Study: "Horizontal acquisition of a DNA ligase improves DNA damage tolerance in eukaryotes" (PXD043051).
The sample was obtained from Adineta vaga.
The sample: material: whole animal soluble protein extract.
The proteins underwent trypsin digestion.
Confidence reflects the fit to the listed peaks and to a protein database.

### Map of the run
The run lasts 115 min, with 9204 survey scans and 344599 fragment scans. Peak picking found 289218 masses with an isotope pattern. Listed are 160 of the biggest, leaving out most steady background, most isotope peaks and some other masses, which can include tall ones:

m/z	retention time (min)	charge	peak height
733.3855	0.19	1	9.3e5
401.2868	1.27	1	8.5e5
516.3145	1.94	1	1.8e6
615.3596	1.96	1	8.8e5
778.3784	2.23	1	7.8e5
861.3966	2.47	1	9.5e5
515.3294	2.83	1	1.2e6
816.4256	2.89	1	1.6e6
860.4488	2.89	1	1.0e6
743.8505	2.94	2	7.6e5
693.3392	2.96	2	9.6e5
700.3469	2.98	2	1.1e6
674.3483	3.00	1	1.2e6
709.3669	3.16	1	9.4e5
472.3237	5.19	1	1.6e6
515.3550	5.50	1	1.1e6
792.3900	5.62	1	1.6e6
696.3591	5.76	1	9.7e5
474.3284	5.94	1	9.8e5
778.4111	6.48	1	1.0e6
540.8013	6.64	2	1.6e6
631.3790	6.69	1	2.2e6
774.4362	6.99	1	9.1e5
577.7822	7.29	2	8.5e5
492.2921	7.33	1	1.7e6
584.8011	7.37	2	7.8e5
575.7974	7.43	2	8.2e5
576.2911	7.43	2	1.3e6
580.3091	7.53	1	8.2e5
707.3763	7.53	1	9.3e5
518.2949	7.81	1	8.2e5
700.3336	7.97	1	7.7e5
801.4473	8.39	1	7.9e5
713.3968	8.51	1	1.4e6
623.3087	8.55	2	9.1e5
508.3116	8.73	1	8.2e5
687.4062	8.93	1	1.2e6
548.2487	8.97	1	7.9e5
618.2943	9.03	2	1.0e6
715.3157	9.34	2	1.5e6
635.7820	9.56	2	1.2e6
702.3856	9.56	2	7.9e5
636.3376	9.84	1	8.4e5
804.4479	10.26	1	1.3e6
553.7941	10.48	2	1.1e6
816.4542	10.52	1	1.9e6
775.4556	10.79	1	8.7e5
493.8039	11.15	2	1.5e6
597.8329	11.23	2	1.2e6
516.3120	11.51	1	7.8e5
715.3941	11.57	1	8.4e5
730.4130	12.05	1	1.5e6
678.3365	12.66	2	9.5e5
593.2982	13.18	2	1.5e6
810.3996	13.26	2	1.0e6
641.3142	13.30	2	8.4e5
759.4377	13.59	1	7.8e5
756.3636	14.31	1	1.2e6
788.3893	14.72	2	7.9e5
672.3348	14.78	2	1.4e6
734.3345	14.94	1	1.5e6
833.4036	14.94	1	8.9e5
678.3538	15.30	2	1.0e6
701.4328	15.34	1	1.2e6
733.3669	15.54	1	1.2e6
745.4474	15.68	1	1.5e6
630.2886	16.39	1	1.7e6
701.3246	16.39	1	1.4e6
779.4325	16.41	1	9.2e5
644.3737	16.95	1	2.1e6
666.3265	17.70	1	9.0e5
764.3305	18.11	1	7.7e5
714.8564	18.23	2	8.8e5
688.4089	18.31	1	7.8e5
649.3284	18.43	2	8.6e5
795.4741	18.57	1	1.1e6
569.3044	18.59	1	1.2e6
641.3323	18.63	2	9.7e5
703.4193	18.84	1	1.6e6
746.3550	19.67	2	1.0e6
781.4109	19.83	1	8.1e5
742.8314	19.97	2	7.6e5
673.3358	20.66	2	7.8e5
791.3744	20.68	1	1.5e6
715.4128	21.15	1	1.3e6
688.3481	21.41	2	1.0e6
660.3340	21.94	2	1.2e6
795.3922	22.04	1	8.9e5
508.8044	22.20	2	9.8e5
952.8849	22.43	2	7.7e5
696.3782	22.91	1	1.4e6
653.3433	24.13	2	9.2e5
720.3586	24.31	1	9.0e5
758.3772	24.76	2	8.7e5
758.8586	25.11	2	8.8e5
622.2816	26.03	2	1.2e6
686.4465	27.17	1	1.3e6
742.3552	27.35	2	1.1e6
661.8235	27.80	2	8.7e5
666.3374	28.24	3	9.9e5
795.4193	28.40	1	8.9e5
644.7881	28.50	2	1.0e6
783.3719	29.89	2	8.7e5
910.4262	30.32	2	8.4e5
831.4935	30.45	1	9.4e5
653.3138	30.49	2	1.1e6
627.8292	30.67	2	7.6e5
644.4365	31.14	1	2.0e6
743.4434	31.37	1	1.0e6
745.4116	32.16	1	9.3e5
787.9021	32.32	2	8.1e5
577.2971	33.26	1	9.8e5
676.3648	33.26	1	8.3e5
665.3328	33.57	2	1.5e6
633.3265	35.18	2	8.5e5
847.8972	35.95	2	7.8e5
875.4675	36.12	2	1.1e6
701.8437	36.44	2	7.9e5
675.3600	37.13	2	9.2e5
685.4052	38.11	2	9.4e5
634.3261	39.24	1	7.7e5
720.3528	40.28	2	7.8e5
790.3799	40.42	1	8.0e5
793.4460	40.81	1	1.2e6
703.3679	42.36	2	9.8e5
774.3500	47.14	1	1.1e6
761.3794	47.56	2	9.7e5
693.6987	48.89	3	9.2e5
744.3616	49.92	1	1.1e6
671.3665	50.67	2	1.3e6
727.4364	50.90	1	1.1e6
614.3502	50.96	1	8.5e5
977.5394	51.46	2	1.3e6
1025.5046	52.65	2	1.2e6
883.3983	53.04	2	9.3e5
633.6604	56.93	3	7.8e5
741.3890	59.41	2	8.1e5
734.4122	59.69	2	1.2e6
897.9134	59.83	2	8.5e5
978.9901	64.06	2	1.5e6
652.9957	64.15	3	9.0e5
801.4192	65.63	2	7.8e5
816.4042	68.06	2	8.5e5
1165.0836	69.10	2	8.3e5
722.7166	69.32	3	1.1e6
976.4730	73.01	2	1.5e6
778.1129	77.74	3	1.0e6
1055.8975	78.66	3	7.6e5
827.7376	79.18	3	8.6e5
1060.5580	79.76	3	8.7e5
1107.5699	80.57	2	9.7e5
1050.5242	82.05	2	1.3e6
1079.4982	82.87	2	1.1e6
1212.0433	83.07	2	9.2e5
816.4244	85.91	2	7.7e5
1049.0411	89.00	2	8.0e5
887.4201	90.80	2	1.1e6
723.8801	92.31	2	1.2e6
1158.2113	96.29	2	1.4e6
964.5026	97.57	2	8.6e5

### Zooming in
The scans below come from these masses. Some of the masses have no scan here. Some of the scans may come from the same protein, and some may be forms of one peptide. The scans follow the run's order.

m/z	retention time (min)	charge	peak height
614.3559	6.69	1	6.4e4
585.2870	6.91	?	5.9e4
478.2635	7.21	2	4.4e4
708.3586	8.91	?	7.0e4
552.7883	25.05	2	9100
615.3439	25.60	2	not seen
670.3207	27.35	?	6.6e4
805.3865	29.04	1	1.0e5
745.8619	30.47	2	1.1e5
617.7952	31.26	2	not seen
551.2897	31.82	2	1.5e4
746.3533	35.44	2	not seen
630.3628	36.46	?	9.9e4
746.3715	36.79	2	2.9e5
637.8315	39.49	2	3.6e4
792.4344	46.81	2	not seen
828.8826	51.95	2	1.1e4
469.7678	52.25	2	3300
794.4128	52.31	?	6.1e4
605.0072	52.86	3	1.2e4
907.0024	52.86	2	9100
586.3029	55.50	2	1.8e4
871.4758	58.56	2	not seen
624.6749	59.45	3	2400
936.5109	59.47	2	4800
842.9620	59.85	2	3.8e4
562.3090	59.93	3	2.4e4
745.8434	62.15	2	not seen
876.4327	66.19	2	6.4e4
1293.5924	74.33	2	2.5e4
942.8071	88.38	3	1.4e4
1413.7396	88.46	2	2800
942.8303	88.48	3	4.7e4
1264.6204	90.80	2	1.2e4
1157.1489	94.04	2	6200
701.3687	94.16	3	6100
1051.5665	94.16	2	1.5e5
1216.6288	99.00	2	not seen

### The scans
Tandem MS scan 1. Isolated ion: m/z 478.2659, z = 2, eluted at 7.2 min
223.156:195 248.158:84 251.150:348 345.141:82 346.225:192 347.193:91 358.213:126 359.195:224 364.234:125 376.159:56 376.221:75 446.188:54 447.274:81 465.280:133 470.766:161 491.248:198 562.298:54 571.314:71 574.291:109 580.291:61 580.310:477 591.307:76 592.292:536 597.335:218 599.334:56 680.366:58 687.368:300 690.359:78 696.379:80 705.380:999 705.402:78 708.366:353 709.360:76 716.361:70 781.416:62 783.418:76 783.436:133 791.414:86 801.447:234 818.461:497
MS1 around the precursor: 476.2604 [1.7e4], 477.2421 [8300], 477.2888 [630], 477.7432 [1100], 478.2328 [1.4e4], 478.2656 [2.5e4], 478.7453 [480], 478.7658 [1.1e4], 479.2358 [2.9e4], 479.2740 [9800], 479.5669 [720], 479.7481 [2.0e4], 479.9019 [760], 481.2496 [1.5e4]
Matched peaks:
  248.158 y2 +TK
  376.221 y3 +Q
  491.248 y4 +D
  592.292 y5 +T
  705.380 y6 +L
  818.461 y7 +L
  251.150 b2 +HL
  364.234 b3 +L
  465.280 b4 +T
  580.310 b5 +D
  708.366 b6 +Q
  358.213 y3-H2O
  359.195 y3-NH3
  574.291 y5-H2O
  687.368 y6-H2O
  801.447 y7-NH3
  346.225 b3-H2O
  447.274 b4-H2O
  562.298 b5-H2O
  690.359 b6-H2O
  791.414 b7-H2O
  223.156 a2
  345.141 TDQ internal
  446.188 TDQT internal
ID: HLLTDQTK (99%)

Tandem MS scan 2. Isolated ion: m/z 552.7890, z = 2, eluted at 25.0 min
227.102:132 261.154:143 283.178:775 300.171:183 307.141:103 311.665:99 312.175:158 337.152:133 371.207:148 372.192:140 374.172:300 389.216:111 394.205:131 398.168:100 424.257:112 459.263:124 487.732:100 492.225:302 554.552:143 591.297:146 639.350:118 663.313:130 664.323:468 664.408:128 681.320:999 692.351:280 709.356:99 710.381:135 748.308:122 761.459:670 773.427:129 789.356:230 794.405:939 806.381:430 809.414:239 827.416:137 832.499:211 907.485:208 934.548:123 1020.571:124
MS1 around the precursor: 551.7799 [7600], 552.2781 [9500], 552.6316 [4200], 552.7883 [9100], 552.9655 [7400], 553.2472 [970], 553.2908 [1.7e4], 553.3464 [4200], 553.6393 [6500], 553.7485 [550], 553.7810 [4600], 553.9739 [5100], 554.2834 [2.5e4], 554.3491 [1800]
Matched peaks:
  261.154 y2 +NK
  389.216 y3 +Q
  681.320 y5 +EY
  794.405 y6 +I
  907.485 y7 +L
  424.257 b5
  371.207 y3-H2O
  372.192 y3-NH3
  663.313 y5-H2O
ID: GGT[-18.0106]LIEYQNK (85%); or other (15%)

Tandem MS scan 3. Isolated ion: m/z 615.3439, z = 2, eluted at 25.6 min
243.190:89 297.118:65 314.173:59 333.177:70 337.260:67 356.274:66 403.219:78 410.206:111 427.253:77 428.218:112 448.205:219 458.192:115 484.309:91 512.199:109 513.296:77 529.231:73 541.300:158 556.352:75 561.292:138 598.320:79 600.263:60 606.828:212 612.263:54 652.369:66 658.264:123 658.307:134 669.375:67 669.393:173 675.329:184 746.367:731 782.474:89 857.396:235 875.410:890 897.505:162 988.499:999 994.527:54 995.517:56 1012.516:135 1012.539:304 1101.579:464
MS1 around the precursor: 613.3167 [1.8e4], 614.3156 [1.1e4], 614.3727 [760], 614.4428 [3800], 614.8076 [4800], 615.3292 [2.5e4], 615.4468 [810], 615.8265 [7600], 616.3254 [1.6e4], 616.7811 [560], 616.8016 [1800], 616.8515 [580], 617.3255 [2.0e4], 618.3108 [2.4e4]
Matched peaks:
  333.177 y3 +DAK
  448.205 y4 +D
  561.292 y5 +I
  675.329 y6 +N
  746.367 y7 +A
  875.410 y8 +E
  988.499 y9 +L
  1101.579 y10 +L
  484.309 b4
  669.393 b6 +AN
  782.474 b7 +I
  897.505 b8 +D
  1012.539 b9 +D
  658.307 y6-NH3
  857.396 y8-H2O
  337.260 b3-H2O
  652.369 b6-NH3
  994.527 b9-H2O
  995.517 b9-NH3
  606.828 prec-NH3 2+
  314.173 LEA internal
  427.253 LLEA internal
  458.192 NIDD internal
ID: KLLEANIDDAK (99%)

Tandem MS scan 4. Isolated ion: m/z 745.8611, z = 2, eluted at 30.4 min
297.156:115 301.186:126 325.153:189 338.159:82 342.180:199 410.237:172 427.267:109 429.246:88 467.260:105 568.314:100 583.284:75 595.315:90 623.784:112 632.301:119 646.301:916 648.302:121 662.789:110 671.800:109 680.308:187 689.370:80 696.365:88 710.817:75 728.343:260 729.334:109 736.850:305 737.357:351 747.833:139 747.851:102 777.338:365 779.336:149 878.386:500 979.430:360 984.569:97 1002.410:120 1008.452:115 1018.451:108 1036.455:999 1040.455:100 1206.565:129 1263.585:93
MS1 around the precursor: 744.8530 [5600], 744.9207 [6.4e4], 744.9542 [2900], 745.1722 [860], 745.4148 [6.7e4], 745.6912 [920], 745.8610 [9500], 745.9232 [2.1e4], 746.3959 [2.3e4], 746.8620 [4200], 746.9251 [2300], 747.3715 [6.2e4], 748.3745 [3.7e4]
Matched peaks:
  301.186 y3 +GPK
  429.246 y4 +Q
  646.301 y6 +GC[+57.0215]
  777.338 y7 +M
  878.386 y8 +T
  979.430 y9 +T
  1036.455 y10 +G
  1206.565 y12 +GL
  1263.585 y13 +G
  632.301 y13 2+
  342.180 b4
  1018.451 y10-H2O
  623.784 y13-NH3 2+
  680.308 y14-H2O 2+
  325.153 b4-NH3
  595.315 b7-H2O
  696.365 b8-H2O
  736.850 prec-H2O 2+
  737.357 prec-NH3 2+
ID: LNGGLGTTMGC[+57.0215]QGPK (99%)

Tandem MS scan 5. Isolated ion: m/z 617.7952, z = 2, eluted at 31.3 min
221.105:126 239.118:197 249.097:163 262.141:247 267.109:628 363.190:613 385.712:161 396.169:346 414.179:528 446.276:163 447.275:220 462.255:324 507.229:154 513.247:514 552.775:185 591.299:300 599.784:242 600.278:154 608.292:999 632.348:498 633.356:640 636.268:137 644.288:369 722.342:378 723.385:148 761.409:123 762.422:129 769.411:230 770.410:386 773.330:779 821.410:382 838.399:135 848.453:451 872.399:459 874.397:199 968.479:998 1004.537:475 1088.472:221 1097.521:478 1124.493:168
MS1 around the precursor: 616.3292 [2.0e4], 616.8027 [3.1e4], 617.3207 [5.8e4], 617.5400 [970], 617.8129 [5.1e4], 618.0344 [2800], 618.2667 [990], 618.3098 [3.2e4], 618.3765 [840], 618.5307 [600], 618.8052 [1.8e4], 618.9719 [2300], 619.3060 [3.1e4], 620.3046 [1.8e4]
Matched peaks:
  262.141 y2 +DK
  363.190 y3 +T
  462.255 y4 +V
  591.299 y5 +E
  722.342 y6 +M
  821.410 y7 +V
  968.479 y8 +F
  1097.521 y9 +E
  267.109 b2 +HE
  414.179 b3 +F
  513.247 b4 +V
  644.288 b5 +M
  773.330 b6 +E
  872.399 b7 +V
  1088.472 b9 +TD
  249.097 b2-H2O
  396.169 b3-H2O
  239.118 a2
  507.229 EFVM internal
ID: HEFVMEVTDK (99%)

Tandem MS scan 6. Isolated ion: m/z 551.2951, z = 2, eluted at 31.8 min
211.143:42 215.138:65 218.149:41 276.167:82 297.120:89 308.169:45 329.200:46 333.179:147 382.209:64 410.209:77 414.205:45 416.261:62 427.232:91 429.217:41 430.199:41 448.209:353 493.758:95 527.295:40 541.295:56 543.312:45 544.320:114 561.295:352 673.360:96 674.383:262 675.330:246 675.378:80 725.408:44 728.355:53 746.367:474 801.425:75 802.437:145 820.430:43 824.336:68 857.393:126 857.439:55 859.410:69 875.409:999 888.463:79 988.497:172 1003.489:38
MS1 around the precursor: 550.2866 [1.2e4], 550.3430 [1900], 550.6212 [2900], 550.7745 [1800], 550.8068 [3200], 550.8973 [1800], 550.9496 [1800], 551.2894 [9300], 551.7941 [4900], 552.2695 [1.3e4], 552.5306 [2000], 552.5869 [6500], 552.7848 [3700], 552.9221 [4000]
Compared with scan 3, the neutral mass is about 128.10 Da lighter. The peaks in common include that scan's y3, y4, y5, y6, y7, y8 and y9. Shifted by that mass: scan 3's b6 to 541.295 (b5 here).
Matched peaks:
  218.149 y2 +AK
  333.179 y3 +D
  448.209 y4 +D
  561.295 y5 +I
  675.330 y6 +N
  746.367 y7 +A
  875.409 y8 +E
  988.497 y9 +L
  541.295 b5
  430.199 y4-H2O
  728.355 y7-H2O
  857.393 y8-H2O
ID: LLEANIDDAK (99%)

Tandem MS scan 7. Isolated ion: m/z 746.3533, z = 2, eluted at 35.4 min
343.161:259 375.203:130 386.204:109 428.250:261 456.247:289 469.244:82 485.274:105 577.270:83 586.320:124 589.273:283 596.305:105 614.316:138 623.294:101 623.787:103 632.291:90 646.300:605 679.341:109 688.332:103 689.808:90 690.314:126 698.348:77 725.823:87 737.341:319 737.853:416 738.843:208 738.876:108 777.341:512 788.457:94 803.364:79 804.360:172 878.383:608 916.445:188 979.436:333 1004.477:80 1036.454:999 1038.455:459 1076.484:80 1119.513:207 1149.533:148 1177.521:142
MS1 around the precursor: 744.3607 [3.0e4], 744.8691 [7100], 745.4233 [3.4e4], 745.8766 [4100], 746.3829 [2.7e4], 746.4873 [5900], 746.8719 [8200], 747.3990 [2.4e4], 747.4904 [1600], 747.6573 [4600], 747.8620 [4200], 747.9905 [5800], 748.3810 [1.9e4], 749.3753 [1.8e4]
Compared with scan 4, the neutral mass is about 0.98 Da heavier. Recurring here: that scan's y6, y7, y8, y9, y10 and y13 2+. Shifted by that mass: scan 4's b4 to 343.161.
Matched peaks:
  589.273 y5
  646.300 y6 +G
  777.341 y7 +M
  878.383 y8 +T
  979.436 y9 +T
  1036.454 y10 +G
  1149.533 y11 +L
  632.291 y13 2+ +GG
  689.808 y14 2+ +N[+0.9840]
  343.161 b4
  456.247 b5 +L
  614.316 b7 +GT
  623.294 y13-H2O 2+
  623.787 y13-NH3 2+
  596.305 b7-H2O
  698.348 b8-NH3
  428.250 a5
  586.320 a7
  737.341 prec-H2O 2+
  690.314 y14 2+ M+1
ID: LN[+0.9840]GGLGTTMGC[+57.0215]QGPK (98%)

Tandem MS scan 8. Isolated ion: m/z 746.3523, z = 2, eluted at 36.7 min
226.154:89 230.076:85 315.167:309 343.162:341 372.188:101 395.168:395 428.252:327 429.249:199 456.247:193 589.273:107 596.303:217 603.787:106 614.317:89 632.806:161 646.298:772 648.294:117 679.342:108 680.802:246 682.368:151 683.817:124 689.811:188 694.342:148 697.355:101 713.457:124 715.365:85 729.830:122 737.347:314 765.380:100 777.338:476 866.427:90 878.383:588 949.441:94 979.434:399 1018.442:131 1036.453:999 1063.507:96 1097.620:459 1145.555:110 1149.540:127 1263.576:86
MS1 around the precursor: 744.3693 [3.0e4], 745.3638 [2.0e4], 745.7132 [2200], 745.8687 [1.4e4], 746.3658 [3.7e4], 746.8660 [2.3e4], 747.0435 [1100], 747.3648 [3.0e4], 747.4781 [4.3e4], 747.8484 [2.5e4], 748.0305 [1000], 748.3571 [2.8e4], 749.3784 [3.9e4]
The same precursor as scan 7. Shared peaks include that scan's y5, y6, y7, y8, y9, y10, y11 and y14 2+.
Matched peaks:
  429.249 y4
  589.273 y5 +C[+57.0215]
  646.298 y6 +G
  777.338 y7 +M
  878.383 y8 +T
  979.434 y9 +T
  1036.453 y10 +G
  1149.540 y11 +L
  603.787 y12 2+ +G
  1263.576 y13 +G
  689.811 y14 2+ +N[+0.9840]
  343.162 b4
  456.247 b5 +L
  614.317 b7 +GT
  715.365 b8 +T
  226.154 y2-H2O
  1018.442 y10-H2O
  680.802 y14-H2O 2+
  596.303 b7-H2O
  697.355 b8-H2O
  315.167 a4
  428.252 a5
  737.347 prec-H2O 2+
  230.076 N[+0.9840]GG internal
ID: LN[+0.9840]GGLGTTMGC[+57.0215]QGPK (99%)

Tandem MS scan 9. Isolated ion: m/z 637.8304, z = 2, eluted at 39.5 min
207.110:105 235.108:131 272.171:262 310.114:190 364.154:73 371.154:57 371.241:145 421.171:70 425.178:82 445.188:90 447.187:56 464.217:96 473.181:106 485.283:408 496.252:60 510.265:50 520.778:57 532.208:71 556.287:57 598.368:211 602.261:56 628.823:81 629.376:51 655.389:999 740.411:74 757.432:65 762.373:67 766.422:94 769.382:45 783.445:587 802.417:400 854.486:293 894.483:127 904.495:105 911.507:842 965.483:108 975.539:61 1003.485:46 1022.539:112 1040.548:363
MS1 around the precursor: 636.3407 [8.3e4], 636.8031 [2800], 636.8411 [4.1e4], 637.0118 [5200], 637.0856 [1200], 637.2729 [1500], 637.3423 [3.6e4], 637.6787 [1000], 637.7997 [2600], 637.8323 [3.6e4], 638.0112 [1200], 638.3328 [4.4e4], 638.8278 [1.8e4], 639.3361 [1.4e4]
Matched peaks:
  272.171 y2 +PR
  371.241 y3 +V
  485.283 y4 +N
  598.368 y5 +I
  655.389 y6 +G
  783.445 y7 +Q
  854.486 y8 +A
  911.507 y9 +G
  1040.548 y10 +E
  520.778 y10 2+
  235.108 b2 +SF
  364.154 b3 +E
  421.171 b4 +G
  1003.485 b10
  766.422 y7-NH3
  894.483 y9-NH3
  1022.539 y10-H2O
  602.261 b6-H2O
  628.823 prec-H2O 2+
ID: SFEGAQGINVPR (99%)

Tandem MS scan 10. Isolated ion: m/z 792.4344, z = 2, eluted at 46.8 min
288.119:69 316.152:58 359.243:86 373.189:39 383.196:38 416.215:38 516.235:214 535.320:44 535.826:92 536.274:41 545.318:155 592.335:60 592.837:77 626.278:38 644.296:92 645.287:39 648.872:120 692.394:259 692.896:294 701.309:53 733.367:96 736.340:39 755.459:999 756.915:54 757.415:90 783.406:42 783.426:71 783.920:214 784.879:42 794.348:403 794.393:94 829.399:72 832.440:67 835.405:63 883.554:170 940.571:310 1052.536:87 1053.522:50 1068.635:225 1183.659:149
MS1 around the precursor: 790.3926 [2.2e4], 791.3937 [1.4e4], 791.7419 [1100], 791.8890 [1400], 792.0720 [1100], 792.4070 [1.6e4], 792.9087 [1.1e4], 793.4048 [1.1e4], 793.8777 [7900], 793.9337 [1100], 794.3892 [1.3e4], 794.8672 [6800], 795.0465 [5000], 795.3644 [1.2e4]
Matched peaks:
  359.243 y3 +LAR
  545.318 y4 +W
  755.459 y6 +PL
  883.554 y7 +K
  940.571 y8 +G
  1068.635 y9 +Q
  1183.659 y10 +D
  592.335 y10 2+
  648.872 y11 2+ +L
  692.394 y12 2+ +S
  756.915 y13 2+ +E
  288.119 b3 +AES
  516.235 b5 +LD
  644.296 b6 +Q
  701.309 b7 +G
  829.399 b8 +K
  383.196 b4-H2O
  626.278 b6-H2O
  783.426 prec-H2O 2+
  783.920 prec-NH3 2+
  316.152 SLD internal
  592.837 y10 2+ M+1
  692.896 y12 2+ M+1
  757.415 y13 2+ M+1
ID: AESLDQGKPLWLAR (99%)

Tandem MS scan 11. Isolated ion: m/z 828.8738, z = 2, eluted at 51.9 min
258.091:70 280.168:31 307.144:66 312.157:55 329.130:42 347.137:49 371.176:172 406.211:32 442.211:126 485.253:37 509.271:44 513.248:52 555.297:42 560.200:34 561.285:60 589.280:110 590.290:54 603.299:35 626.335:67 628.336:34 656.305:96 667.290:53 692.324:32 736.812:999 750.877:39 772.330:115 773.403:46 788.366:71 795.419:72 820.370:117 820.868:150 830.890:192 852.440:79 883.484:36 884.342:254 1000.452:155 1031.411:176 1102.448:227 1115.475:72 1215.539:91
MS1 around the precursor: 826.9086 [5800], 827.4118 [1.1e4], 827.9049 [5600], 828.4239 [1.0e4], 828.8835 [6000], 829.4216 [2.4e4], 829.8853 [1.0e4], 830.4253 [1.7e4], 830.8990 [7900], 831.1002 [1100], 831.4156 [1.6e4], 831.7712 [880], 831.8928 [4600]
Matched peaks:
  307.144 y2 +C[+57.0215]K
  406.211 y3 +V
  667.290 y5 +TC[+57.0215]
  884.342 y7 +GC[+57.0215]
  1031.411 y8 +F
  1102.448 y9 +A
  1215.539 y10 +I
  736.812 y12 2+ +PC[+57.0215]
  772.330 y13 2+ +A
  442.211 b4
  555.297 b5 +I
  626.335 b6 +A
  773.403 b7 +F
  258.091 PC[+57.0215] internal
  329.130 APC[+57.0215] internal
  371.176 PC[+57.0215]I internal
  589.280 PC[+57.0215]IAF internal
ID: IAPC[+57.0215]IAFGC[+57.0215]TC[+57.0215]VC[+57.0215]K (99%)

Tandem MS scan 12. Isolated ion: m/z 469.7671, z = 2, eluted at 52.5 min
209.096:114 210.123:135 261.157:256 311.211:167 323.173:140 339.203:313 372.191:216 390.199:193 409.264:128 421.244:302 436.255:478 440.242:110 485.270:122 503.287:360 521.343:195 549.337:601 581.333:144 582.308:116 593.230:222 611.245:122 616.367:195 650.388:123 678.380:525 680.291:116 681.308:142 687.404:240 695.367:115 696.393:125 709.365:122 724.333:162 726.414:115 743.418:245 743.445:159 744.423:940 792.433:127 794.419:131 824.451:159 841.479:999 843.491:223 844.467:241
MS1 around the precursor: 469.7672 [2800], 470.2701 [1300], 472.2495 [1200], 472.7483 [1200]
Matched peaks:
  261.157 y2 +NK
  390.199 y3 +E
  503.287 y4 +L
  616.367 y5 +I
  687.404 y6 +A
  744.423 y7 +G
  841.479 y8 +P
  421.244 y8 2+
  323.173 b4
  436.255 b5 +I
  549.337 b6 +L
  678.380 b7 +E
  792.433 b8 +N
  372.191 y3-H2O
  485.270 y4-H2O
  726.414 y7-H2O
  824.451 y8-NH3
  521.343 a6
  650.388 a7
  339.203 PGAI internal
  581.333 PGAILE internal
ID: PPGAILENK (99%)

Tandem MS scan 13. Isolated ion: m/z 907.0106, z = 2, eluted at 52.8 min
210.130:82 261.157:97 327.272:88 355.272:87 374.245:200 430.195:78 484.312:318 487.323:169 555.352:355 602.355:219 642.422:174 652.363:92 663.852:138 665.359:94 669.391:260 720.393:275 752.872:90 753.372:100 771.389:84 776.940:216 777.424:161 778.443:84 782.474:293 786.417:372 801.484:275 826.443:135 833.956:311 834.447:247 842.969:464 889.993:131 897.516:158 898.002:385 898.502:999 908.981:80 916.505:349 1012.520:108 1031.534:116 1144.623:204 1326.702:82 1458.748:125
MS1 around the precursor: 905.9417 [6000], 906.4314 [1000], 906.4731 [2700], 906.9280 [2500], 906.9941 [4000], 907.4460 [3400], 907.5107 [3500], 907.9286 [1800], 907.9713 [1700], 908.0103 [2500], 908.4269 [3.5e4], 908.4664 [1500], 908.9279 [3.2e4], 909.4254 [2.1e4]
Relative to scan 3, this peptide measures about 583.33 Da heavier. Recurring here: scan 3's b4, b6, b7, b8 and b9. Shifted by that mass: that scan's y3 to 916.505 (y8 here), y4 to 1031.534 (y9 here), y5 to 1144.623 (y10 here), y8 to 1458.748 (y13 here).
Matched peaks:
  261.157 y2 +NK
  374.245 y3 +L
  487.323 y4 +L
  602.355 y5 +D
  801.484 y7 +AK
  916.505 y8 +D
  1031.534 y9 +D
  1144.623 y10 +I
  665.359 y12 2+ +AN
  1458.748 y13 +E
  786.417 y14 2+ +L
  842.969 y15 2+ +L
  355.272 b3 +KLL
  484.312 b4 +E
  555.352 b5 +A
  669.391 b6 +N
  782.474 b7 +I
  897.516 b8 +D
  1012.520 b9 +D
  1326.702 b12 +AKD
  663.852 b12 2+
  720.393 b13 2+ +L
  776.940 b14 2+ +L
  833.956 b15 2+ +N
  777.424 y14-H2O 2+
  834.447 y15-NH3 2+
  652.363 b6-NH3
  327.272 a3
  898.002 prec-H2O 2+
  898.502 prec-NH3 2+
  430.195 DDAK internal
ID: KLLEANIDDAKDLLNK (99%)

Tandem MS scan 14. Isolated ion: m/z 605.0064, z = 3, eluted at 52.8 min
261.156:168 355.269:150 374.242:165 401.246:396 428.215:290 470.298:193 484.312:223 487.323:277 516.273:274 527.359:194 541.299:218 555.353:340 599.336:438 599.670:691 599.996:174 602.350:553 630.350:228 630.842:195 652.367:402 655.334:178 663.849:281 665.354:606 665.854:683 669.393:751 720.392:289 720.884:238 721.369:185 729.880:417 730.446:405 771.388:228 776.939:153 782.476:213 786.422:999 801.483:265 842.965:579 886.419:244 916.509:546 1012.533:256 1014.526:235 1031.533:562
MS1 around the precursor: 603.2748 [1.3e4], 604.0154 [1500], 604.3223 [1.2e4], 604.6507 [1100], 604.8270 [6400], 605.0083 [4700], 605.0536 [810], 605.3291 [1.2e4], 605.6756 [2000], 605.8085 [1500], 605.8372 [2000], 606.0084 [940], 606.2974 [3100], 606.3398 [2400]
The same neutral mass as scan 13, at another charge and at about the same time. The peaks in common include that scan's y4, y5, y7, y8, y9, y12 2+, y14 2+ and y15 2+.
Matched peaks:
  261.156 y2 +NK
  374.242 y3 +L
  487.323 y4 +L
  602.350 y5 +D
  730.446 y6 +K
  801.483 y7 +A
  401.246 y7 2+
  916.509 y8 +D
  1031.533 y9 +D
  516.273 y9 2+
  665.354 y12 2+ +ANI
  729.880 y13 2+ +E
  786.422 y14 2+ +L
  842.965 y15 2+ +L
  355.269 b3 +KLL
  484.312 b4 +E
  555.353 b5 +A
  669.393 b6 +N
  782.476 b7 +I
  1012.533 b9 +DD
  663.849 b12 2+ +AKD
  720.392 b13 2+ +L
  776.939 b14 2+ +L
  470.298 y4-NH3
  721.369 y13-NH3 2+
  652.367 b6-NH3
  655.334 b12-NH3 2+
  527.359 a5
  599.336 prec-NH3 3+
  428.215 LEAN internal
  599.670 prec-NH3 3+ M+1
  665.854 y12 2+ M+1
ID: KLLEANIDDAKDLLNK (99%)

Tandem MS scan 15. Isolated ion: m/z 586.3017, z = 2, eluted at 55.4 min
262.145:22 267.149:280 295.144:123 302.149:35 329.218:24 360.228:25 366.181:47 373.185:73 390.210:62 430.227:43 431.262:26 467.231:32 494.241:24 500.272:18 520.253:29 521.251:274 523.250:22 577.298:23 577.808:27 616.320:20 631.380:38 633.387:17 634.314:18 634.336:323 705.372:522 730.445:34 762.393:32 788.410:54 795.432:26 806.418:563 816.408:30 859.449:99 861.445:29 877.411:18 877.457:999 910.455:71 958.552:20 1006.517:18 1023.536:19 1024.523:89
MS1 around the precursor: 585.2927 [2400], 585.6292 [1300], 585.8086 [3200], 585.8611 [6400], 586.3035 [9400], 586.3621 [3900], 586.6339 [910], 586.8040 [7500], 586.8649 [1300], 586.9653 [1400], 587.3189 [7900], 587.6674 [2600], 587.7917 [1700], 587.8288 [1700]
Matched peaks:
  390.210 y3 +QSR
  521.251 y4 +M
  634.336 y5 +L
  705.372 y6 +A
  806.418 y7 +T
  877.457 y8 +A
  1024.523 y9 +F
  295.144 b2 +FF
  366.181 b3 +A
  467.231 b4 +T
  910.455 b8
  373.185 y3-NH3
  616.320 y5-H2O
  788.410 y7-H2O
  859.449 y8-H2O
  430.227 y8-H2O 2+
  1006.517 y9-H2O
  520.253 b5-H2O
  267.149 a2
  577.298 prec-H2O 2+
ID: FFATALMQSR (99%)
Likely co-fragmented peptide: VLEVVSIAVNK/2 at m/z 585.86, with y4 431.262, y6 631.380, y7 730.445, y9 958.552

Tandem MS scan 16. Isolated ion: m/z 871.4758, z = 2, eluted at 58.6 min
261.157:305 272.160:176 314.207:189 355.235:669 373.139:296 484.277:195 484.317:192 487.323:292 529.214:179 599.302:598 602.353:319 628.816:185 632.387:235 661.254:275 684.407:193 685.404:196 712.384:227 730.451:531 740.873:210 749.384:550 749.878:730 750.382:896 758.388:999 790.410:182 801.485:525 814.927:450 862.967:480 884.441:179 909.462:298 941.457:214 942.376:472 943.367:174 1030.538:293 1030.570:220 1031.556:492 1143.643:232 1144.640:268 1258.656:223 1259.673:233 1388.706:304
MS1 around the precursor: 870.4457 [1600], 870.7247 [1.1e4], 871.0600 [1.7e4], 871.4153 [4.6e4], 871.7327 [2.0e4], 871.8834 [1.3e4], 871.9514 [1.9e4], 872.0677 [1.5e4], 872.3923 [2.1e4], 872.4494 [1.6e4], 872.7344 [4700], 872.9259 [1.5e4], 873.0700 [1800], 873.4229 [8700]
Compared with scan 14, this peptide measures about 71.06 Da lighter. Shared peaks include that scan's y2, y4, y5, y6, y7 and y9. Moved by the same mass: that scan's b9 to 941.457 (b8 here).
Matched peaks:
  261.157 y2 +NK
  487.323 y4 +LL
  602.353 y5 +D
  730.451 y6 +K
  801.485 y7 +A
  1031.556 y9 +DD
  1144.640 y10 +I
  1258.656 y11 +N
  758.388 y13 2+ +E[+57.0215]A
  814.927 y14 2+ +L
  484.277 b4
  941.457 b8
  749.384 y13-H2O 2+
  749.878 y13-NH3 2+
  862.967 prec-NH3 2+
  750.382 y13-NH3 2+ M+1
ID: LLE[+57.0215]ANIDDAKDLLNK (70%); or other (30%)

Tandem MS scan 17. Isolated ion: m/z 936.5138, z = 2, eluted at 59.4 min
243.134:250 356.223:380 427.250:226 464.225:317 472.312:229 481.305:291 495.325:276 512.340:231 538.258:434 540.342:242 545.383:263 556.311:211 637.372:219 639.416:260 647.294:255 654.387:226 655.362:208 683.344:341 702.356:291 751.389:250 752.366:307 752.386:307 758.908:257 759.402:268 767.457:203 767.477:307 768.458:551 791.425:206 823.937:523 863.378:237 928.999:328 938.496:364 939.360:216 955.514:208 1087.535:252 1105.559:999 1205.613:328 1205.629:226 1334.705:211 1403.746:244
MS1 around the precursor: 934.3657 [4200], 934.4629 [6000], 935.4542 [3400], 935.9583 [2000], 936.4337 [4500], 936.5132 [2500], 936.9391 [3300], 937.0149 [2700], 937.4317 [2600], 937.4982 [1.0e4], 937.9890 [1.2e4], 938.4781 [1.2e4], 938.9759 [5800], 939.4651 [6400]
Matched peaks:
  538.258 y4
  1105.559 y9
  1403.746 y12 +AQV
  702.356 y12 2+
  758.908 y13 2+ +I
  356.223 b3 +LLE
  540.342 b5 +IA
  767.457 b7 +QV
  863.378 y7-NH3
  1087.535 y9-H2O
  683.344 PKENVD internal
ID: LLEIAQVPKENVDEFK (90%)

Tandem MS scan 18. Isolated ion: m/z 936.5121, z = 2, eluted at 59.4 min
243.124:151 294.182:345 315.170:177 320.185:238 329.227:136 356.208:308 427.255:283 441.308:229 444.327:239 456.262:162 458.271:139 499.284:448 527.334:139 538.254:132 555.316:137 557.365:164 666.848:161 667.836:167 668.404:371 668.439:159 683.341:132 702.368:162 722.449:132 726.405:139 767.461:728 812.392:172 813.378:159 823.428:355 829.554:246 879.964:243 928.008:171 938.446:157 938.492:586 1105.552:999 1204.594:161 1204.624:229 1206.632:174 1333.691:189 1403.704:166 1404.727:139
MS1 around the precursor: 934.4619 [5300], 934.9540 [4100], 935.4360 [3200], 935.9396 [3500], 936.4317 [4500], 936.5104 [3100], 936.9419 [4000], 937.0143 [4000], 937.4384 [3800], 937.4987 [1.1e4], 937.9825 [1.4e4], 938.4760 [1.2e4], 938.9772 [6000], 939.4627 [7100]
The same precursor as scan 17 and at about the same time. Shared peaks include scan 17's b7, y4, y9 and y12 2+.
Matched peaks:
  294.182 y2 +FK
  538.254 y4 +DE
  1105.552 y9
  1204.624 y10 +V
  666.848 y11 2+ +Q
  1403.704 y12 +A
  702.368 y12 2+
  823.428 y14 2+ +EI
  879.964 y15 2+ +L
  668.404 b6
  767.461 b7 +V
  928.008 prec-NH3 2+
  427.255 LEIA internal
  683.341 PKENVD internal
ID: LLEIAQVPKENVDEFK (99%)

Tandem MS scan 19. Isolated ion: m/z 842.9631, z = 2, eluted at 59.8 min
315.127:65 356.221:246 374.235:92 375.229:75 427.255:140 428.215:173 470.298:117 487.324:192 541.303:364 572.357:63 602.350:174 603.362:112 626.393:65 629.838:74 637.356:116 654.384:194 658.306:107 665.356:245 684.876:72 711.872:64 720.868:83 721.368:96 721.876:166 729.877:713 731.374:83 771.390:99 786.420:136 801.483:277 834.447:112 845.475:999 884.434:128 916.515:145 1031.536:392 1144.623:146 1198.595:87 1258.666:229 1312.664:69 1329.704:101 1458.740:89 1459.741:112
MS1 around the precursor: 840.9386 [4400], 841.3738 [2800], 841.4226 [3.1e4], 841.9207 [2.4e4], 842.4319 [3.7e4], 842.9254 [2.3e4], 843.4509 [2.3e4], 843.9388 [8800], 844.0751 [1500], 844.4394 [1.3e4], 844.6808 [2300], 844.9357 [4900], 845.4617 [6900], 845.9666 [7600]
Against scan 14, this peptide measures about 128.09 Da lighter. The peaks in common include that scan's y4, y5, y7, y8, y9, y12 2+, y13 2+ and y14 2+. Shifted by that mass: that scan's b4 to 356.221 (b3 here), b6 to 541.303 (b5 here), b7 to 654.384 (b6 here), b9 to 884.434 (b8 here).
Matched peaks:
  374.235 y3 +LNK
  487.324 y4 +L
  602.350 y5 +D
  801.483 y7 +AK
  916.515 y8 +D
  1031.536 y9 +D
  1144.623 y10 +I
  1258.666 y11 +N
  629.838 y11 2+
  1329.704 y12 +A
  665.356 y12 2+
  1458.740 y13 +E
  729.877 y13 2+
  786.420 y14 2+ +L
  356.221 b3 +LLE
  427.255 b4 +A
  541.303 b5 +N
  654.384 b6 +I
  884.434 b8 +DD
  1198.595 b11 +AKD
  470.298 y4-NH3
  1312.664 y12-NH3
  720.868 y13-H2O 2+
  721.368 y13-NH3 2+
  637.356 b6-NH3
  626.393 a6
  834.447 prec-NH3 2+
  428.215 LEAN internal
  721.876 y13-NH3 2+ M+1
  1459.741 y13 M+1
ID: LLEANIDDAKDLLNK (99%)

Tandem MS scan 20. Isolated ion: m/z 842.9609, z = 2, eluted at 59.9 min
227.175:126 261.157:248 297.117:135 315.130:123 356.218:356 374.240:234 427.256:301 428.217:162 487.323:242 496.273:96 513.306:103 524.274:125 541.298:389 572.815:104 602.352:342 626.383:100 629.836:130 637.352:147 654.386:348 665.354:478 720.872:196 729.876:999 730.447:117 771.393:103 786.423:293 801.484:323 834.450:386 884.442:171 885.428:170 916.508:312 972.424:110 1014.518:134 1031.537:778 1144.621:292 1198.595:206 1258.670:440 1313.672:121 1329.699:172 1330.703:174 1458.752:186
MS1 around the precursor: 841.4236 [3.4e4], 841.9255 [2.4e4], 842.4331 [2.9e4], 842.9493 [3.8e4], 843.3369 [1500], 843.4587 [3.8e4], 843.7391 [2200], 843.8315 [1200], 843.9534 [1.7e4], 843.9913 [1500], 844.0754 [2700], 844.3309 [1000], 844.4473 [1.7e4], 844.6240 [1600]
Same precursor as scan 19 and at about the same time. Recurring here: that scan's y10, y11, y11 2+, y12, y12 2+, y13, y13 2+ and y14 2+.
Matched peaks:
  261.157 y2 +NK
  374.240 y3 +L
  487.323 y4 +L
  602.352 y5 +D
  730.447 y6 +K
  801.484 y7 +A
  916.508 y8 +D
  1031.537 y9 +D
  1144.621 y10 +I
  572.815 y10 2+
  1258.670 y11 +N
  629.836 y11 2+
  1329.699 y12 +A
  665.354 y12 2+
  1458.752 y13 +E
  729.876 y13 2+
  786.423 y14 2+ +L
  227.175 b2 +LL
  356.218 b3 +E
  427.256 b4 +A
  541.298 b5 +N
  654.386 b6 +I
  884.442 b8 +DD
  1198.595 b11 +AKD
  1014.518 y9-NH3
  720.872 y13-H2O 2+
  524.274 b5-NH3
  637.352 b6-NH3
  513.306 a5
  626.383 a6
  834.450 prec-NH3 2+
  297.117 EAN-H2O internal
  315.130 EAN internal
  428.217 LEAN internal
  1330.703 y12 M+1
ID: LLEANIDDAKDLLNK (99%)

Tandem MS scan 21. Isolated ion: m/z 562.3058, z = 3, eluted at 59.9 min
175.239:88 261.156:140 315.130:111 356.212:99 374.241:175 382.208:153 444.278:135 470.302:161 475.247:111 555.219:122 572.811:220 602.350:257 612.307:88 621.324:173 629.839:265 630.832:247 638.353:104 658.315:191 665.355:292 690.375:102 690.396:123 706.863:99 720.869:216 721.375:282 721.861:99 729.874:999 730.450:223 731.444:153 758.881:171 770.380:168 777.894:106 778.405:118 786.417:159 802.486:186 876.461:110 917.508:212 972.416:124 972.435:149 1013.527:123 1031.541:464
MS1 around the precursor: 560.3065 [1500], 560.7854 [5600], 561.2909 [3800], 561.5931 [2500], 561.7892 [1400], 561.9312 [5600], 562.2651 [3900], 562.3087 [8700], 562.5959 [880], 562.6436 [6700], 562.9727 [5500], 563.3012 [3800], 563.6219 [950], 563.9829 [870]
The same neutral mass as scan 20, at another charge and at about the same time. Recurring here: that scan's y5, y6, y9, y10 2+, y11 2+, y12 2+, y13 2+ and y14 2+.
Matched peaks:
  261.156 y2 +NK
  374.241 y3 +L
  602.350 y5 +DL
  730.450 y6 +K
  1031.541 y9 +DDA
  572.811 y10 2+ +I
  629.839 y11 2+ +N
  665.355 y12 2+ +A
  729.874 y13 2+ +E
  786.417 y14 2+ +L
  356.212 b3 +LLE
  470.302 y4-NH3
  1013.527 y9-H2O
  621.324 y11-NH3 2+
  720.869 y13-H2O 2+
  721.375 y13-NH3 2+
  777.894 y14-NH3 2+
  315.130 EAN internal
ID: LLEANIDDAKDLLNK (99%)

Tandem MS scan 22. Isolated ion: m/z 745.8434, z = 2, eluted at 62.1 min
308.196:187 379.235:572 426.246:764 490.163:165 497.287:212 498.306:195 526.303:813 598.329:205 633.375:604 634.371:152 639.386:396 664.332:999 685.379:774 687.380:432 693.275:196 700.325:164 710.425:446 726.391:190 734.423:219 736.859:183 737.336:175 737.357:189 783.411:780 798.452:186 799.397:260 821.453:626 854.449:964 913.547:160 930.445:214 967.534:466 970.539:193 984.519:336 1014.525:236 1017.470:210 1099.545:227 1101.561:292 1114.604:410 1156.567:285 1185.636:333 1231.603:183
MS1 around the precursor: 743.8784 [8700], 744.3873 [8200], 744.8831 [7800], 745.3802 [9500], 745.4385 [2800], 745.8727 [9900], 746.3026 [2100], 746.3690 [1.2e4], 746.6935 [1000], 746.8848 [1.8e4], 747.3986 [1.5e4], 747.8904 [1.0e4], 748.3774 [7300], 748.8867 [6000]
Matched peaks:
  700.325 y5
  799.397 y6 +V
  930.445 y7 +M
  1017.470 y8 +S
ID: EITESMVENFYK as its M+1 isotope (75%); or other (25%)

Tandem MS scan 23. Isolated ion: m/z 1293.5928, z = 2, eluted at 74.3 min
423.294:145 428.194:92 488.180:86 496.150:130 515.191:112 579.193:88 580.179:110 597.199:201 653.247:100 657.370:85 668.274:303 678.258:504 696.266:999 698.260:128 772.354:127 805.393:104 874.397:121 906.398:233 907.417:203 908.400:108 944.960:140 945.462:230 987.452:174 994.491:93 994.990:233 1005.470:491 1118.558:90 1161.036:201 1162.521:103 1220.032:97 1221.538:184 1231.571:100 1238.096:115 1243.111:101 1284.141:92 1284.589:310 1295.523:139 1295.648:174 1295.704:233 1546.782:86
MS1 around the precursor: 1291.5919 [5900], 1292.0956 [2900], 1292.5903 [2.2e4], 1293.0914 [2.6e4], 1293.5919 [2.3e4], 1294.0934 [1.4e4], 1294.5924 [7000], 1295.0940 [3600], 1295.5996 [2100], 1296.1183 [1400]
Matched peaks:
  597.199 b5
  696.266 b6 +V
  906.398 b8 +PL
  1005.470 b9 +V
  1118.558 b10 +L
  579.193 b5-H2O
  678.258 b6-H2O
  987.452 b9-H2O
  668.274 a6
  1284.589 prec-H2O 2+
  423.294 PLVL internal
  496.150 YGC[+57.0215]D internal
ID: TYGC[+57.0215]DVPLVLM[+15.9949]NSFNTHDETEK (60%); or other (40%)

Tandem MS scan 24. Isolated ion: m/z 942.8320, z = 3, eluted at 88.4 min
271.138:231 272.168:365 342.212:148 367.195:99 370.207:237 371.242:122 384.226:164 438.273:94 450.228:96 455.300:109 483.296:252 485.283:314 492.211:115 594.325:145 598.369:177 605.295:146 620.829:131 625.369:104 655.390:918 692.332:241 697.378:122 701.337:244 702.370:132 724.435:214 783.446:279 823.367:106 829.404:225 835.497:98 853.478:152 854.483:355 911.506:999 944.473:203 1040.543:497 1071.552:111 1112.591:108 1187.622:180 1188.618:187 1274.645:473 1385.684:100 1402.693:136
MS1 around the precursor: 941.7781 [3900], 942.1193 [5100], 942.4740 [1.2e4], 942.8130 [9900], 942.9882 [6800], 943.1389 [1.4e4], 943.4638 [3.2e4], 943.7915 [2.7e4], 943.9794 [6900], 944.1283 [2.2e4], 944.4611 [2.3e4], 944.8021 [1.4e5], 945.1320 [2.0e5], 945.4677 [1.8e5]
Against scan 9, the neutral mass is about 1551.83 Da heavier. The peaks in common include scan 9's y3, y4, y5, y6, y7, y8, y9 and y10.
Matched peaks:
  272.168 y2 +PR
  371.242 y3 +V
  485.283 y4 +N
  598.369 y5 +I
  655.390 y6 +G
  783.446 y7 +Q
  854.483 y8 +A
  911.506 y9 +G
  1040.543 y10 +E
  1187.622 y11 +F
  1274.645 y12 +S
  1402.693 y13 +Q
  271.138 b3 +GVN
  370.207 b4 +V
  483.296 b5 +I
  724.435 b7 +QL
  853.478 b8 +E
  1112.591 b11 +TAS
  1385.684 y13-NH3
  594.325 b6-NH3
  342.212 a4
  455.300 a5
  384.226 AAIQ internal
  492.211 QSFE internal
  1188.618 y11 M+1
ID: GVNVIQLETASGAAIQSFEGAQGINVPR (99%)

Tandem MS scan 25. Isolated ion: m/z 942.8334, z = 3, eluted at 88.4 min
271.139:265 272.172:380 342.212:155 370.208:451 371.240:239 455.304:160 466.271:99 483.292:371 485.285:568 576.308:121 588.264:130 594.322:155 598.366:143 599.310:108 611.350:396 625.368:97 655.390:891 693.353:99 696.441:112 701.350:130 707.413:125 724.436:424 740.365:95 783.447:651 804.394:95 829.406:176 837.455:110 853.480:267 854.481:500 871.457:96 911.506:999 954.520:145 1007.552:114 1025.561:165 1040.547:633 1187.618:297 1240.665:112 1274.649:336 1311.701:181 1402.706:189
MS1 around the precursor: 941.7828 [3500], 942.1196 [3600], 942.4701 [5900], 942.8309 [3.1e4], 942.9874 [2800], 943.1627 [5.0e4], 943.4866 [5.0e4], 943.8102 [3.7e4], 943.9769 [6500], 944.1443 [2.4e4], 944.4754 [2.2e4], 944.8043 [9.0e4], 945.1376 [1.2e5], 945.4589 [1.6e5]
The same precursor as scan 24 and at about the same time. The peaks in common include scan 24's y6, y7, y8, y9, y10, y11, y12 and y13.
Matched peaks:
  272.172 y2 +PR
  371.240 y3 +V
  485.285 y4 +N
  598.366 y5 +I
  655.390 y6 +G
  783.447 y7 +Q
  854.481 y8 +A
  911.506 y9 +G
  1040.547 y10 +E
  1187.618 y11 +F
  1274.649 y12 +S
  1402.706 y13 +Q
  271.139 b3 +GVN
  370.208 b4 +V
  483.292 b5 +I
  611.350 b6 +Q
  724.436 b7 +L
  853.480 b8 +E
  954.520 b9 +T
  1025.561 b10 +A
  1240.665 b13 +SGA
  1311.701 b14 +A
  837.455 y8-NH3
  466.271 b5-NH3
  707.413 b7-NH3
  1007.552 b10-H2O
  342.212 a4
  696.441 a7
ID: GVNVIQLETASGAAIQSFEGAQGINVPR (99%)

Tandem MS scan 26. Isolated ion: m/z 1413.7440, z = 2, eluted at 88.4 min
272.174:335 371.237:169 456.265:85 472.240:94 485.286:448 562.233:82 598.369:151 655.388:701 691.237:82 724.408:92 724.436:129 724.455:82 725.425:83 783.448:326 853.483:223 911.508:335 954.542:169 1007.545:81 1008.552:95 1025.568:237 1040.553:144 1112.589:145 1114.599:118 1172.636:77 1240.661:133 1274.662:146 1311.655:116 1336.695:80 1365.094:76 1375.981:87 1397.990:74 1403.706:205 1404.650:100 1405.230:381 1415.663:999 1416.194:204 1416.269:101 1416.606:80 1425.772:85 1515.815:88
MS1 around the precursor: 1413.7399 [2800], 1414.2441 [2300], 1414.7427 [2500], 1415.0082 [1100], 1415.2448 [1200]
Same neutral mass as scan 24, in a different charge state and at about the same time. Recurring here: that scan's y3, y4, y5, y6, y7, y9, y10 and y12.
Matched peaks:
  272.174 y2 +PR
  371.237 y3 +V
  485.286 y4 +N
  598.369 y5 +I
  655.388 y6 +G
  783.448 y7 +Q
  911.508 y9 +GA
  1040.553 y10 +E
  1274.662 y12 +SF
  1515.815 y14 +IQ
  724.436 b7
  853.483 b8 +E
  954.542 b9 +T
  1025.568 b10 +A
  1112.589 b11 +S
  1240.661 b13 +GA
  1007.545 b10-H2O
  1008.552 b10-NH3
  1405.230 prec-NH3 2+
  472.240 QLET internal
ID: GVNVIQLETASGAAIQSFEGAQGINVPR (99%)

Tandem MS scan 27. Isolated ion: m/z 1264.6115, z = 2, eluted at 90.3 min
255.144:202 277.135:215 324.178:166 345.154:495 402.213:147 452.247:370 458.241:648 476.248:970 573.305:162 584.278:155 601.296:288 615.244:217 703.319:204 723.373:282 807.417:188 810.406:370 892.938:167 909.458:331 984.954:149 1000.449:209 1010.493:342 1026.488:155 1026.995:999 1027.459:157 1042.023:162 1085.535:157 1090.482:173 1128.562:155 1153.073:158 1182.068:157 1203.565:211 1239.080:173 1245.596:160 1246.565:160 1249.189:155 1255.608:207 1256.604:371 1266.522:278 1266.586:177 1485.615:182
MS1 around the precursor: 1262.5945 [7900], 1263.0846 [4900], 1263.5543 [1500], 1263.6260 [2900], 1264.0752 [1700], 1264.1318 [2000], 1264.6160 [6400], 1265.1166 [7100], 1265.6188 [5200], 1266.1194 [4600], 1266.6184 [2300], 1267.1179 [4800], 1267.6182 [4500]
Matched peaks:
  452.247 y4
  723.373 y7 +GDV
  810.406 y8 +S
  909.458 y9 +V
  1010.493 y10 +T
  1026.995 y19 2+
  476.248 b4
  573.305 b5 +P
  1090.482 b9
  1203.565 b10 +L
  1182.068 y22-H2O 2+
  345.154 b3-H2O
  458.241 b4-H2O
  1255.608 prec-H2O 2+
  615.244 PDC[+57.0215]LE internal
ID: FQSIPDC[+57.0215]LELDSLTVSGDVTFGK (90%)

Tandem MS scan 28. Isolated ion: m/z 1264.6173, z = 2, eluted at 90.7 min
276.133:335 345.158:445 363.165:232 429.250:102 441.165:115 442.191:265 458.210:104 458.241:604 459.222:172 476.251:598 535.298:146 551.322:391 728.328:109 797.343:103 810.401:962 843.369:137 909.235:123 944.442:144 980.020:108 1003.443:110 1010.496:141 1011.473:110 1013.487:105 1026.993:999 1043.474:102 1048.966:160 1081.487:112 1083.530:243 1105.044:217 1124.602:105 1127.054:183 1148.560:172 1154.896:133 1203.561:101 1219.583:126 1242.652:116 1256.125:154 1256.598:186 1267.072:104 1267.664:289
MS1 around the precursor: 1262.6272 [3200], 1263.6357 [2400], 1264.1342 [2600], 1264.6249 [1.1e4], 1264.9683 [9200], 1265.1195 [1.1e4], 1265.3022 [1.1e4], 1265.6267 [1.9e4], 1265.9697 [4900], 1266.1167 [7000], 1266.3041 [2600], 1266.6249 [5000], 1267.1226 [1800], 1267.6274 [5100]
Same precursor as scan 27 and at about the same time. The peaks in common include that scan's b4, b10, y8, y10 and y19 2+.
Matched peaks:
  551.322 y5
  810.401 y8 +SGD
  1010.496 y10 +TV
  1026.993 y19 2+
  1083.530 y20 2+ +I
  1127.054 y21 2+ +S
  276.133 b2 +FQ
  363.165 b3 +S
  476.251 b4 +I
  1203.561 b10
  345.158 b3-H2O
  458.241 b4-H2O
  459.222 b4-NH3
  1256.125 prec-NH3 2+
  728.328 PDC[+57.0215]LEL internal
ID: FQSIPDC[+57.0215]LELDSLTVSGDVTFGK (90%)

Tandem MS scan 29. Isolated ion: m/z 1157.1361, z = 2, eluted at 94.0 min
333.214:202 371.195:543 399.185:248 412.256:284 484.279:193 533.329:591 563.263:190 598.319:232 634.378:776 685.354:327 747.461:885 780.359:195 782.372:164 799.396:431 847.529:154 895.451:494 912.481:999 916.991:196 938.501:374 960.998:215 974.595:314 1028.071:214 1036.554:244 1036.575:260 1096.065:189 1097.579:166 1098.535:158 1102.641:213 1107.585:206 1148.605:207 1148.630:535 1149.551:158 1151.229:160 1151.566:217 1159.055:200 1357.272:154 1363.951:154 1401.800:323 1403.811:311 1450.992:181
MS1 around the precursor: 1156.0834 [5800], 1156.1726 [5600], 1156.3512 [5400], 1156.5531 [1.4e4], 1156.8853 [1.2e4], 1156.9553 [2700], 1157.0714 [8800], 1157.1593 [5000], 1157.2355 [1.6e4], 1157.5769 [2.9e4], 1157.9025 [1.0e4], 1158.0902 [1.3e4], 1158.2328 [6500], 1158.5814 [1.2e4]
Matched peaks:
  333.214 y3 +SVK
  533.329 y5 +SL
  634.378 y6 +T
  747.461 y7 +L
  974.595 y9 +QV
  1102.641 y10 +Q
  1401.800 y13 +GEL
  371.195 b3 +IEQ
  484.279 b4 +L
  598.319 b5 +N
  685.354 b6 +S
  799.396 b7 +N
  912.481 b8 +I
  1098.535 b10 +GE
  782.372 b7-NH3
  895.451 b8-NH3
  1148.630 prec-NH3 2+
ID: IEQLNSNIGELQQVLTSLSVK (99%)

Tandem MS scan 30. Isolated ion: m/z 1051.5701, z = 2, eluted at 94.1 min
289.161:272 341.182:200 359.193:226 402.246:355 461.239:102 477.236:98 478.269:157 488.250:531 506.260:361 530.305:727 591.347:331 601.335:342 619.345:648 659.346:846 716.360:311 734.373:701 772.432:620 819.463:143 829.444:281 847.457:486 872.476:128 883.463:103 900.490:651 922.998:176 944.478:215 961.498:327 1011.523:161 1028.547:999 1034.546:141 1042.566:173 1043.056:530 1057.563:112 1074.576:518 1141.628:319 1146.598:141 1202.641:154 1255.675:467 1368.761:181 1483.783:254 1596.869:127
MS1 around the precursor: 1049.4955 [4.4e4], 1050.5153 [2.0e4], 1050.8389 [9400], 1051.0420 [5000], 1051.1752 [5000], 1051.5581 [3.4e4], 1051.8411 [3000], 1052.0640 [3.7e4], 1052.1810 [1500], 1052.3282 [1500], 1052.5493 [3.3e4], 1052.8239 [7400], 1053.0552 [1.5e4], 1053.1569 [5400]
Matched peaks:
  289.161 y2 +NR
  402.246 y3 +L
  530.305 y4 +Q
  659.346 y5 +E
  772.432 y6 +L
  900.490 y7 +Q
  1028.547 y8 +Q
  1141.628 y9 +I
  1255.675 y10 +N
  1368.761 y11 +L
  1483.783 y12 +D
  1596.869 y13 +L
  872.476 y14 2+ +F
  922.998 y15 2+ +T
  359.193 b4
  506.260 b5 +F
  619.345 b6 +L
  734.373 b7 +D
  847.457 b8 +L
  961.498 b9 +N
  1074.576 b10 +I
  1202.641 b11 +Q
  883.463 y7-NH3
  1011.523 y8-NH3
  341.182 b4-H2O
  488.250 b5-H2O
  601.335 b6-H2O
  716.360 b7-H2O
  829.444 b8-H2O
  944.478 b9-NH3
  1057.563 b10-NH3
  478.269 a5
  591.347 a6
  819.463 a8
  1042.566 prec-H2O 2+
  1043.056 prec-NH3 2+
  477.236 TFLD internal
ID: SGLTFLDLNIQQLEQLNR (99%)

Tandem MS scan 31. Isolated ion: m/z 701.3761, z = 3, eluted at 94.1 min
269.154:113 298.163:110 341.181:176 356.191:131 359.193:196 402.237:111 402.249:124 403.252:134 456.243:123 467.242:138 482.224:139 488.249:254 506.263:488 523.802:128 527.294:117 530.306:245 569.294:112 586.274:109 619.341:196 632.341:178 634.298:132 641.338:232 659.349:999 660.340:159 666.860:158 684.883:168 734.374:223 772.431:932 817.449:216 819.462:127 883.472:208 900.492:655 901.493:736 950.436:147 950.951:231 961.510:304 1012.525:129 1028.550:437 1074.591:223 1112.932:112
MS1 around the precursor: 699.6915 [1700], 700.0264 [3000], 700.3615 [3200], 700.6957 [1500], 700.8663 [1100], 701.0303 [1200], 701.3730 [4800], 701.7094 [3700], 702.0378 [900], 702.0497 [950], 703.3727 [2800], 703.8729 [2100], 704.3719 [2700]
Same neutral mass as scan 30, in a different charge state and at about the same time. The peaks in common include scan 30's b9, b10, y3, y4, y5, y6, y7 and y8.
Matched peaks:
  402.249 y3 +LNR
  530.306 y4 +Q
  659.349 y5 +E
  772.431 y6 +L
  900.492 y7 +Q
  1028.550 y8 +Q
  684.883 y11 2+ +LNI
  359.193 b4
  506.263 b5 +F
  619.341 b6 +L
  734.374 b7 +D
  961.510 b9 +LN
  1074.591 b10 +I
  641.338 y5-H2O
  883.472 y7-NH3
  341.181 b4-H2O
  488.249 b5-H2O
  356.191 NIQ internal
  901.493 y7 M+1
ID: SGLTFLDLNIQQLEQLNR (99%)

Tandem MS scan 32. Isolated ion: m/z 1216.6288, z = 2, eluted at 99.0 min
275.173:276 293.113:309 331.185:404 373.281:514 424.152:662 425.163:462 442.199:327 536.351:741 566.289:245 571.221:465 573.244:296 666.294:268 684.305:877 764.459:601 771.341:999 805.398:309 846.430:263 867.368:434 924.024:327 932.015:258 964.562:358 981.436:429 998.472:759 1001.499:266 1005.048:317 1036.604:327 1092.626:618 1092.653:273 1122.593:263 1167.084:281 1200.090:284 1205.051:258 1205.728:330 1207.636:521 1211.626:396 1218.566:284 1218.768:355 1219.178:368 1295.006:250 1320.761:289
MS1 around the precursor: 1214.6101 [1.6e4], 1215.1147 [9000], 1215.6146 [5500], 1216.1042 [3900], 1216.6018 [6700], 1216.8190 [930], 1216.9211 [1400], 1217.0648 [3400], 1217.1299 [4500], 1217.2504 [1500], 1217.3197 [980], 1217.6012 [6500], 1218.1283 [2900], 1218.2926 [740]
Matched peaks:
  373.281 y3 +ILK
  536.351 y4 +Y
  764.459 y6 +DL
  964.562 y8 +TV
  1092.626 y10 +GA
  1205.728 y11 +L
  1005.048 y18 2+
  293.113 b2 +EY
  424.152 b3 +M
  571.221 b4 +F
  684.305 b5 +L
  771.341 b6 +S
  998.472 b8 +NI
  666.294 b5-H2O
  867.368 b7-H2O
  981.436 b8-NH3
  1207.636 prec-H2O 2+
ID: EYMFLSNIDNLGATVDLYILK (99%)

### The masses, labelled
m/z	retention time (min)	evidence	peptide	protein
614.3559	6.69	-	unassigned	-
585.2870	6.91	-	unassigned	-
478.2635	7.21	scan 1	HLLTDQTK	UTP--glucose-1-phosphate uridylyltransferase (A0A815NHJ1)
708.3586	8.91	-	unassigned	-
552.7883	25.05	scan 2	GGT[-18.0106]LIEYQNK	UTP--glucose-1-phosphate uridylyltransferase (A0A815NHJ1)
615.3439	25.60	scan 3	KLLEANIDDAK	UTP--glucose-1-phosphate uridylyltransferase (A0A815NHJ1)
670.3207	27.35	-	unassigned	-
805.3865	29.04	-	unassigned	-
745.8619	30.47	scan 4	LNGGLGTTMGC[+57.0215]QGPK	UTP--glucose-1-phosphate uridylyltransferase (A0A815NHJ1)
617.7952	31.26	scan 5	HEFVMEVTDK	UTP--glucose-1-phosphate uridylyltransferase (A0A815NHJ1)
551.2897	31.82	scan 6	LLEANIDDAK	UTP--glucose-1-phosphate uridylyltransferase (A0A815NHJ1)
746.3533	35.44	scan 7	LN[+0.9840]GGLGTTMGC[+57.0215]QGPK	UTP--glucose-1-phosphate uridylyltransferase (A0A815NHJ1)
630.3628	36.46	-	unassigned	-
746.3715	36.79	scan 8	LN[+0.9840]GGLGTTMGC[+57.0215]QGPK	UTP--glucose-1-phosphate uridylyltransferase (A0A815NHJ1)
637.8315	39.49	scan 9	SFEGAQGINVPR	UTP--glucose-1-phosphate uridylyltransferase (A0A815NHJ1)
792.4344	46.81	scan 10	AESLDQGKPLWLAR	Aldehyde dehydrogenase domain-containing protein (A0A814ZIB6)
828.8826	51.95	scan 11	IAPC[+57.0215]IAFGC[+57.0215]TC[+57.0215]VC[+57.0215]K	Aldehyde dehydrogenase domain-containing protein (A0A814ZIB6)
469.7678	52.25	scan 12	PPGAILENK	UTP--glucose-1-phosphate uridylyltransferase (A0A815NHJ1)
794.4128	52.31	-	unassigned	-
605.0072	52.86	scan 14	KLLEANIDDAKDLLNK	UTP--glucose-1-phosphate uridylyltransferase (A0A815NHJ1)
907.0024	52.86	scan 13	KLLEANIDDAKDLLNK	UTP--glucose-1-phosphate uridylyltransferase (A0A815NHJ1)
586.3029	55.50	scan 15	FFATALMQSR	Aldehyde dehydrogenase domain-containing protein (A0A814ZIB6)
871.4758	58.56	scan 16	LLE[+57.0215]ANIDDAKDLLNK (uncertain)	UTP--glucose-1-phosphate uridylyltransferase (A0A815NHJ1), if the peptide is right
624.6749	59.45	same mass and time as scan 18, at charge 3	LLEIAQVPKENVDEFK	UTP--glucose-1-phosphate uridylyltransferase (A0A815NHJ1)
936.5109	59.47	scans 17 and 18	LLEIAQVPKENVDEFK	UTP--glucose-1-phosphate uridylyltransferase (A0A815NHJ1)
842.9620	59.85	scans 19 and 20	LLEANIDDAKDLLNK	UTP--glucose-1-phosphate uridylyltransferase (A0A815NHJ1)
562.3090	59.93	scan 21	LLEANIDDAKDLLNK	UTP--glucose-1-phosphate uridylyltransferase (A0A815NHJ1)
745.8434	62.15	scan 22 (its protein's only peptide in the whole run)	EITESMVENFYK as its M+1 isotope (uncertain)	CKK domain-containing protein (A0A815B989), if the peptide is right (rests on one peptide)
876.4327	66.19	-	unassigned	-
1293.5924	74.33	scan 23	TYGC[+57.0215]DVPLVLM[+15.9949]NSFNTHDETEK (uncertain)	UTP--glucose-1-phosphate uridylyltransferase (A0A815NHJ1), if the peptide is right
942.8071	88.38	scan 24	GVNVIQLETASGAAIQSFEGAQGINVPR	UTP--glucose-1-phosphate uridylyltransferase (A0A815NHJ1)
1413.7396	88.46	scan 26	GVNVIQLETASGAAIQSFEGAQGINVPR	UTP--glucose-1-phosphate uridylyltransferase (A0A815NHJ1)
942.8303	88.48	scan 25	GVNVIQLETASGAAIQSFEGAQGINVPR	UTP--glucose-1-phosphate uridylyltransferase (A0A815NHJ1)
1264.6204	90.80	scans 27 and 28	FQSIPDC[+57.0215]LELDSLTVSGDVTFGK	UTP--glucose-1-phosphate uridylyltransferase (A0A815NHJ1)
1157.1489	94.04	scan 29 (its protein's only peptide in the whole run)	IEQLNSNIGELQQVLTSLSVK	CKK domain-containing protein (A0A815B989) (rests on one peptide)
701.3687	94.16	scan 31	SGLTFLDLNIQQLEQLNR	UTP--glucose-1-phosphate uridylyltransferase (A0A815NHJ1)
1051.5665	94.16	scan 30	SGLTFLDLNIQQLEQLNR	UTP--glucose-1-phosphate uridylyltransferase (A0A815NHJ1)
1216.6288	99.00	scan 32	EYMFLSNIDNLGATVDLYILK	UTP--glucose-1-phosphate uridylyltransferase (A0A815NHJ1)

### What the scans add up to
- Scans 1, 2, 3, 4, 5, 6, 7, 8, 9, 12, 13, 14, 17, 18, 19, 20, 21, 24, 25, 26, 27, 28, 30, 31 and 32: 15 peptides of UTP--glucose-1-phosphate uridylyltransferase (IZO911_LOCUS11441, A0A815NHJ1, Adineta steineri). These scans cover residues 101-116, 122-136, 143-160, 252-290, 297-306, 309-324, 367-394, 451-473 and 494-502 of its 513 residues. Scans 16 and 23 may belong here too.
- Scans 10, 11 and 15: 3 peptides of Aldehyde dehydrogenase domain-containing protein (XAT740_LOCUS25867, A0A814ZIB6, Adineta ricciae). These scans cover residues 87-100, 113-122 and 163-176 of its 195 residues.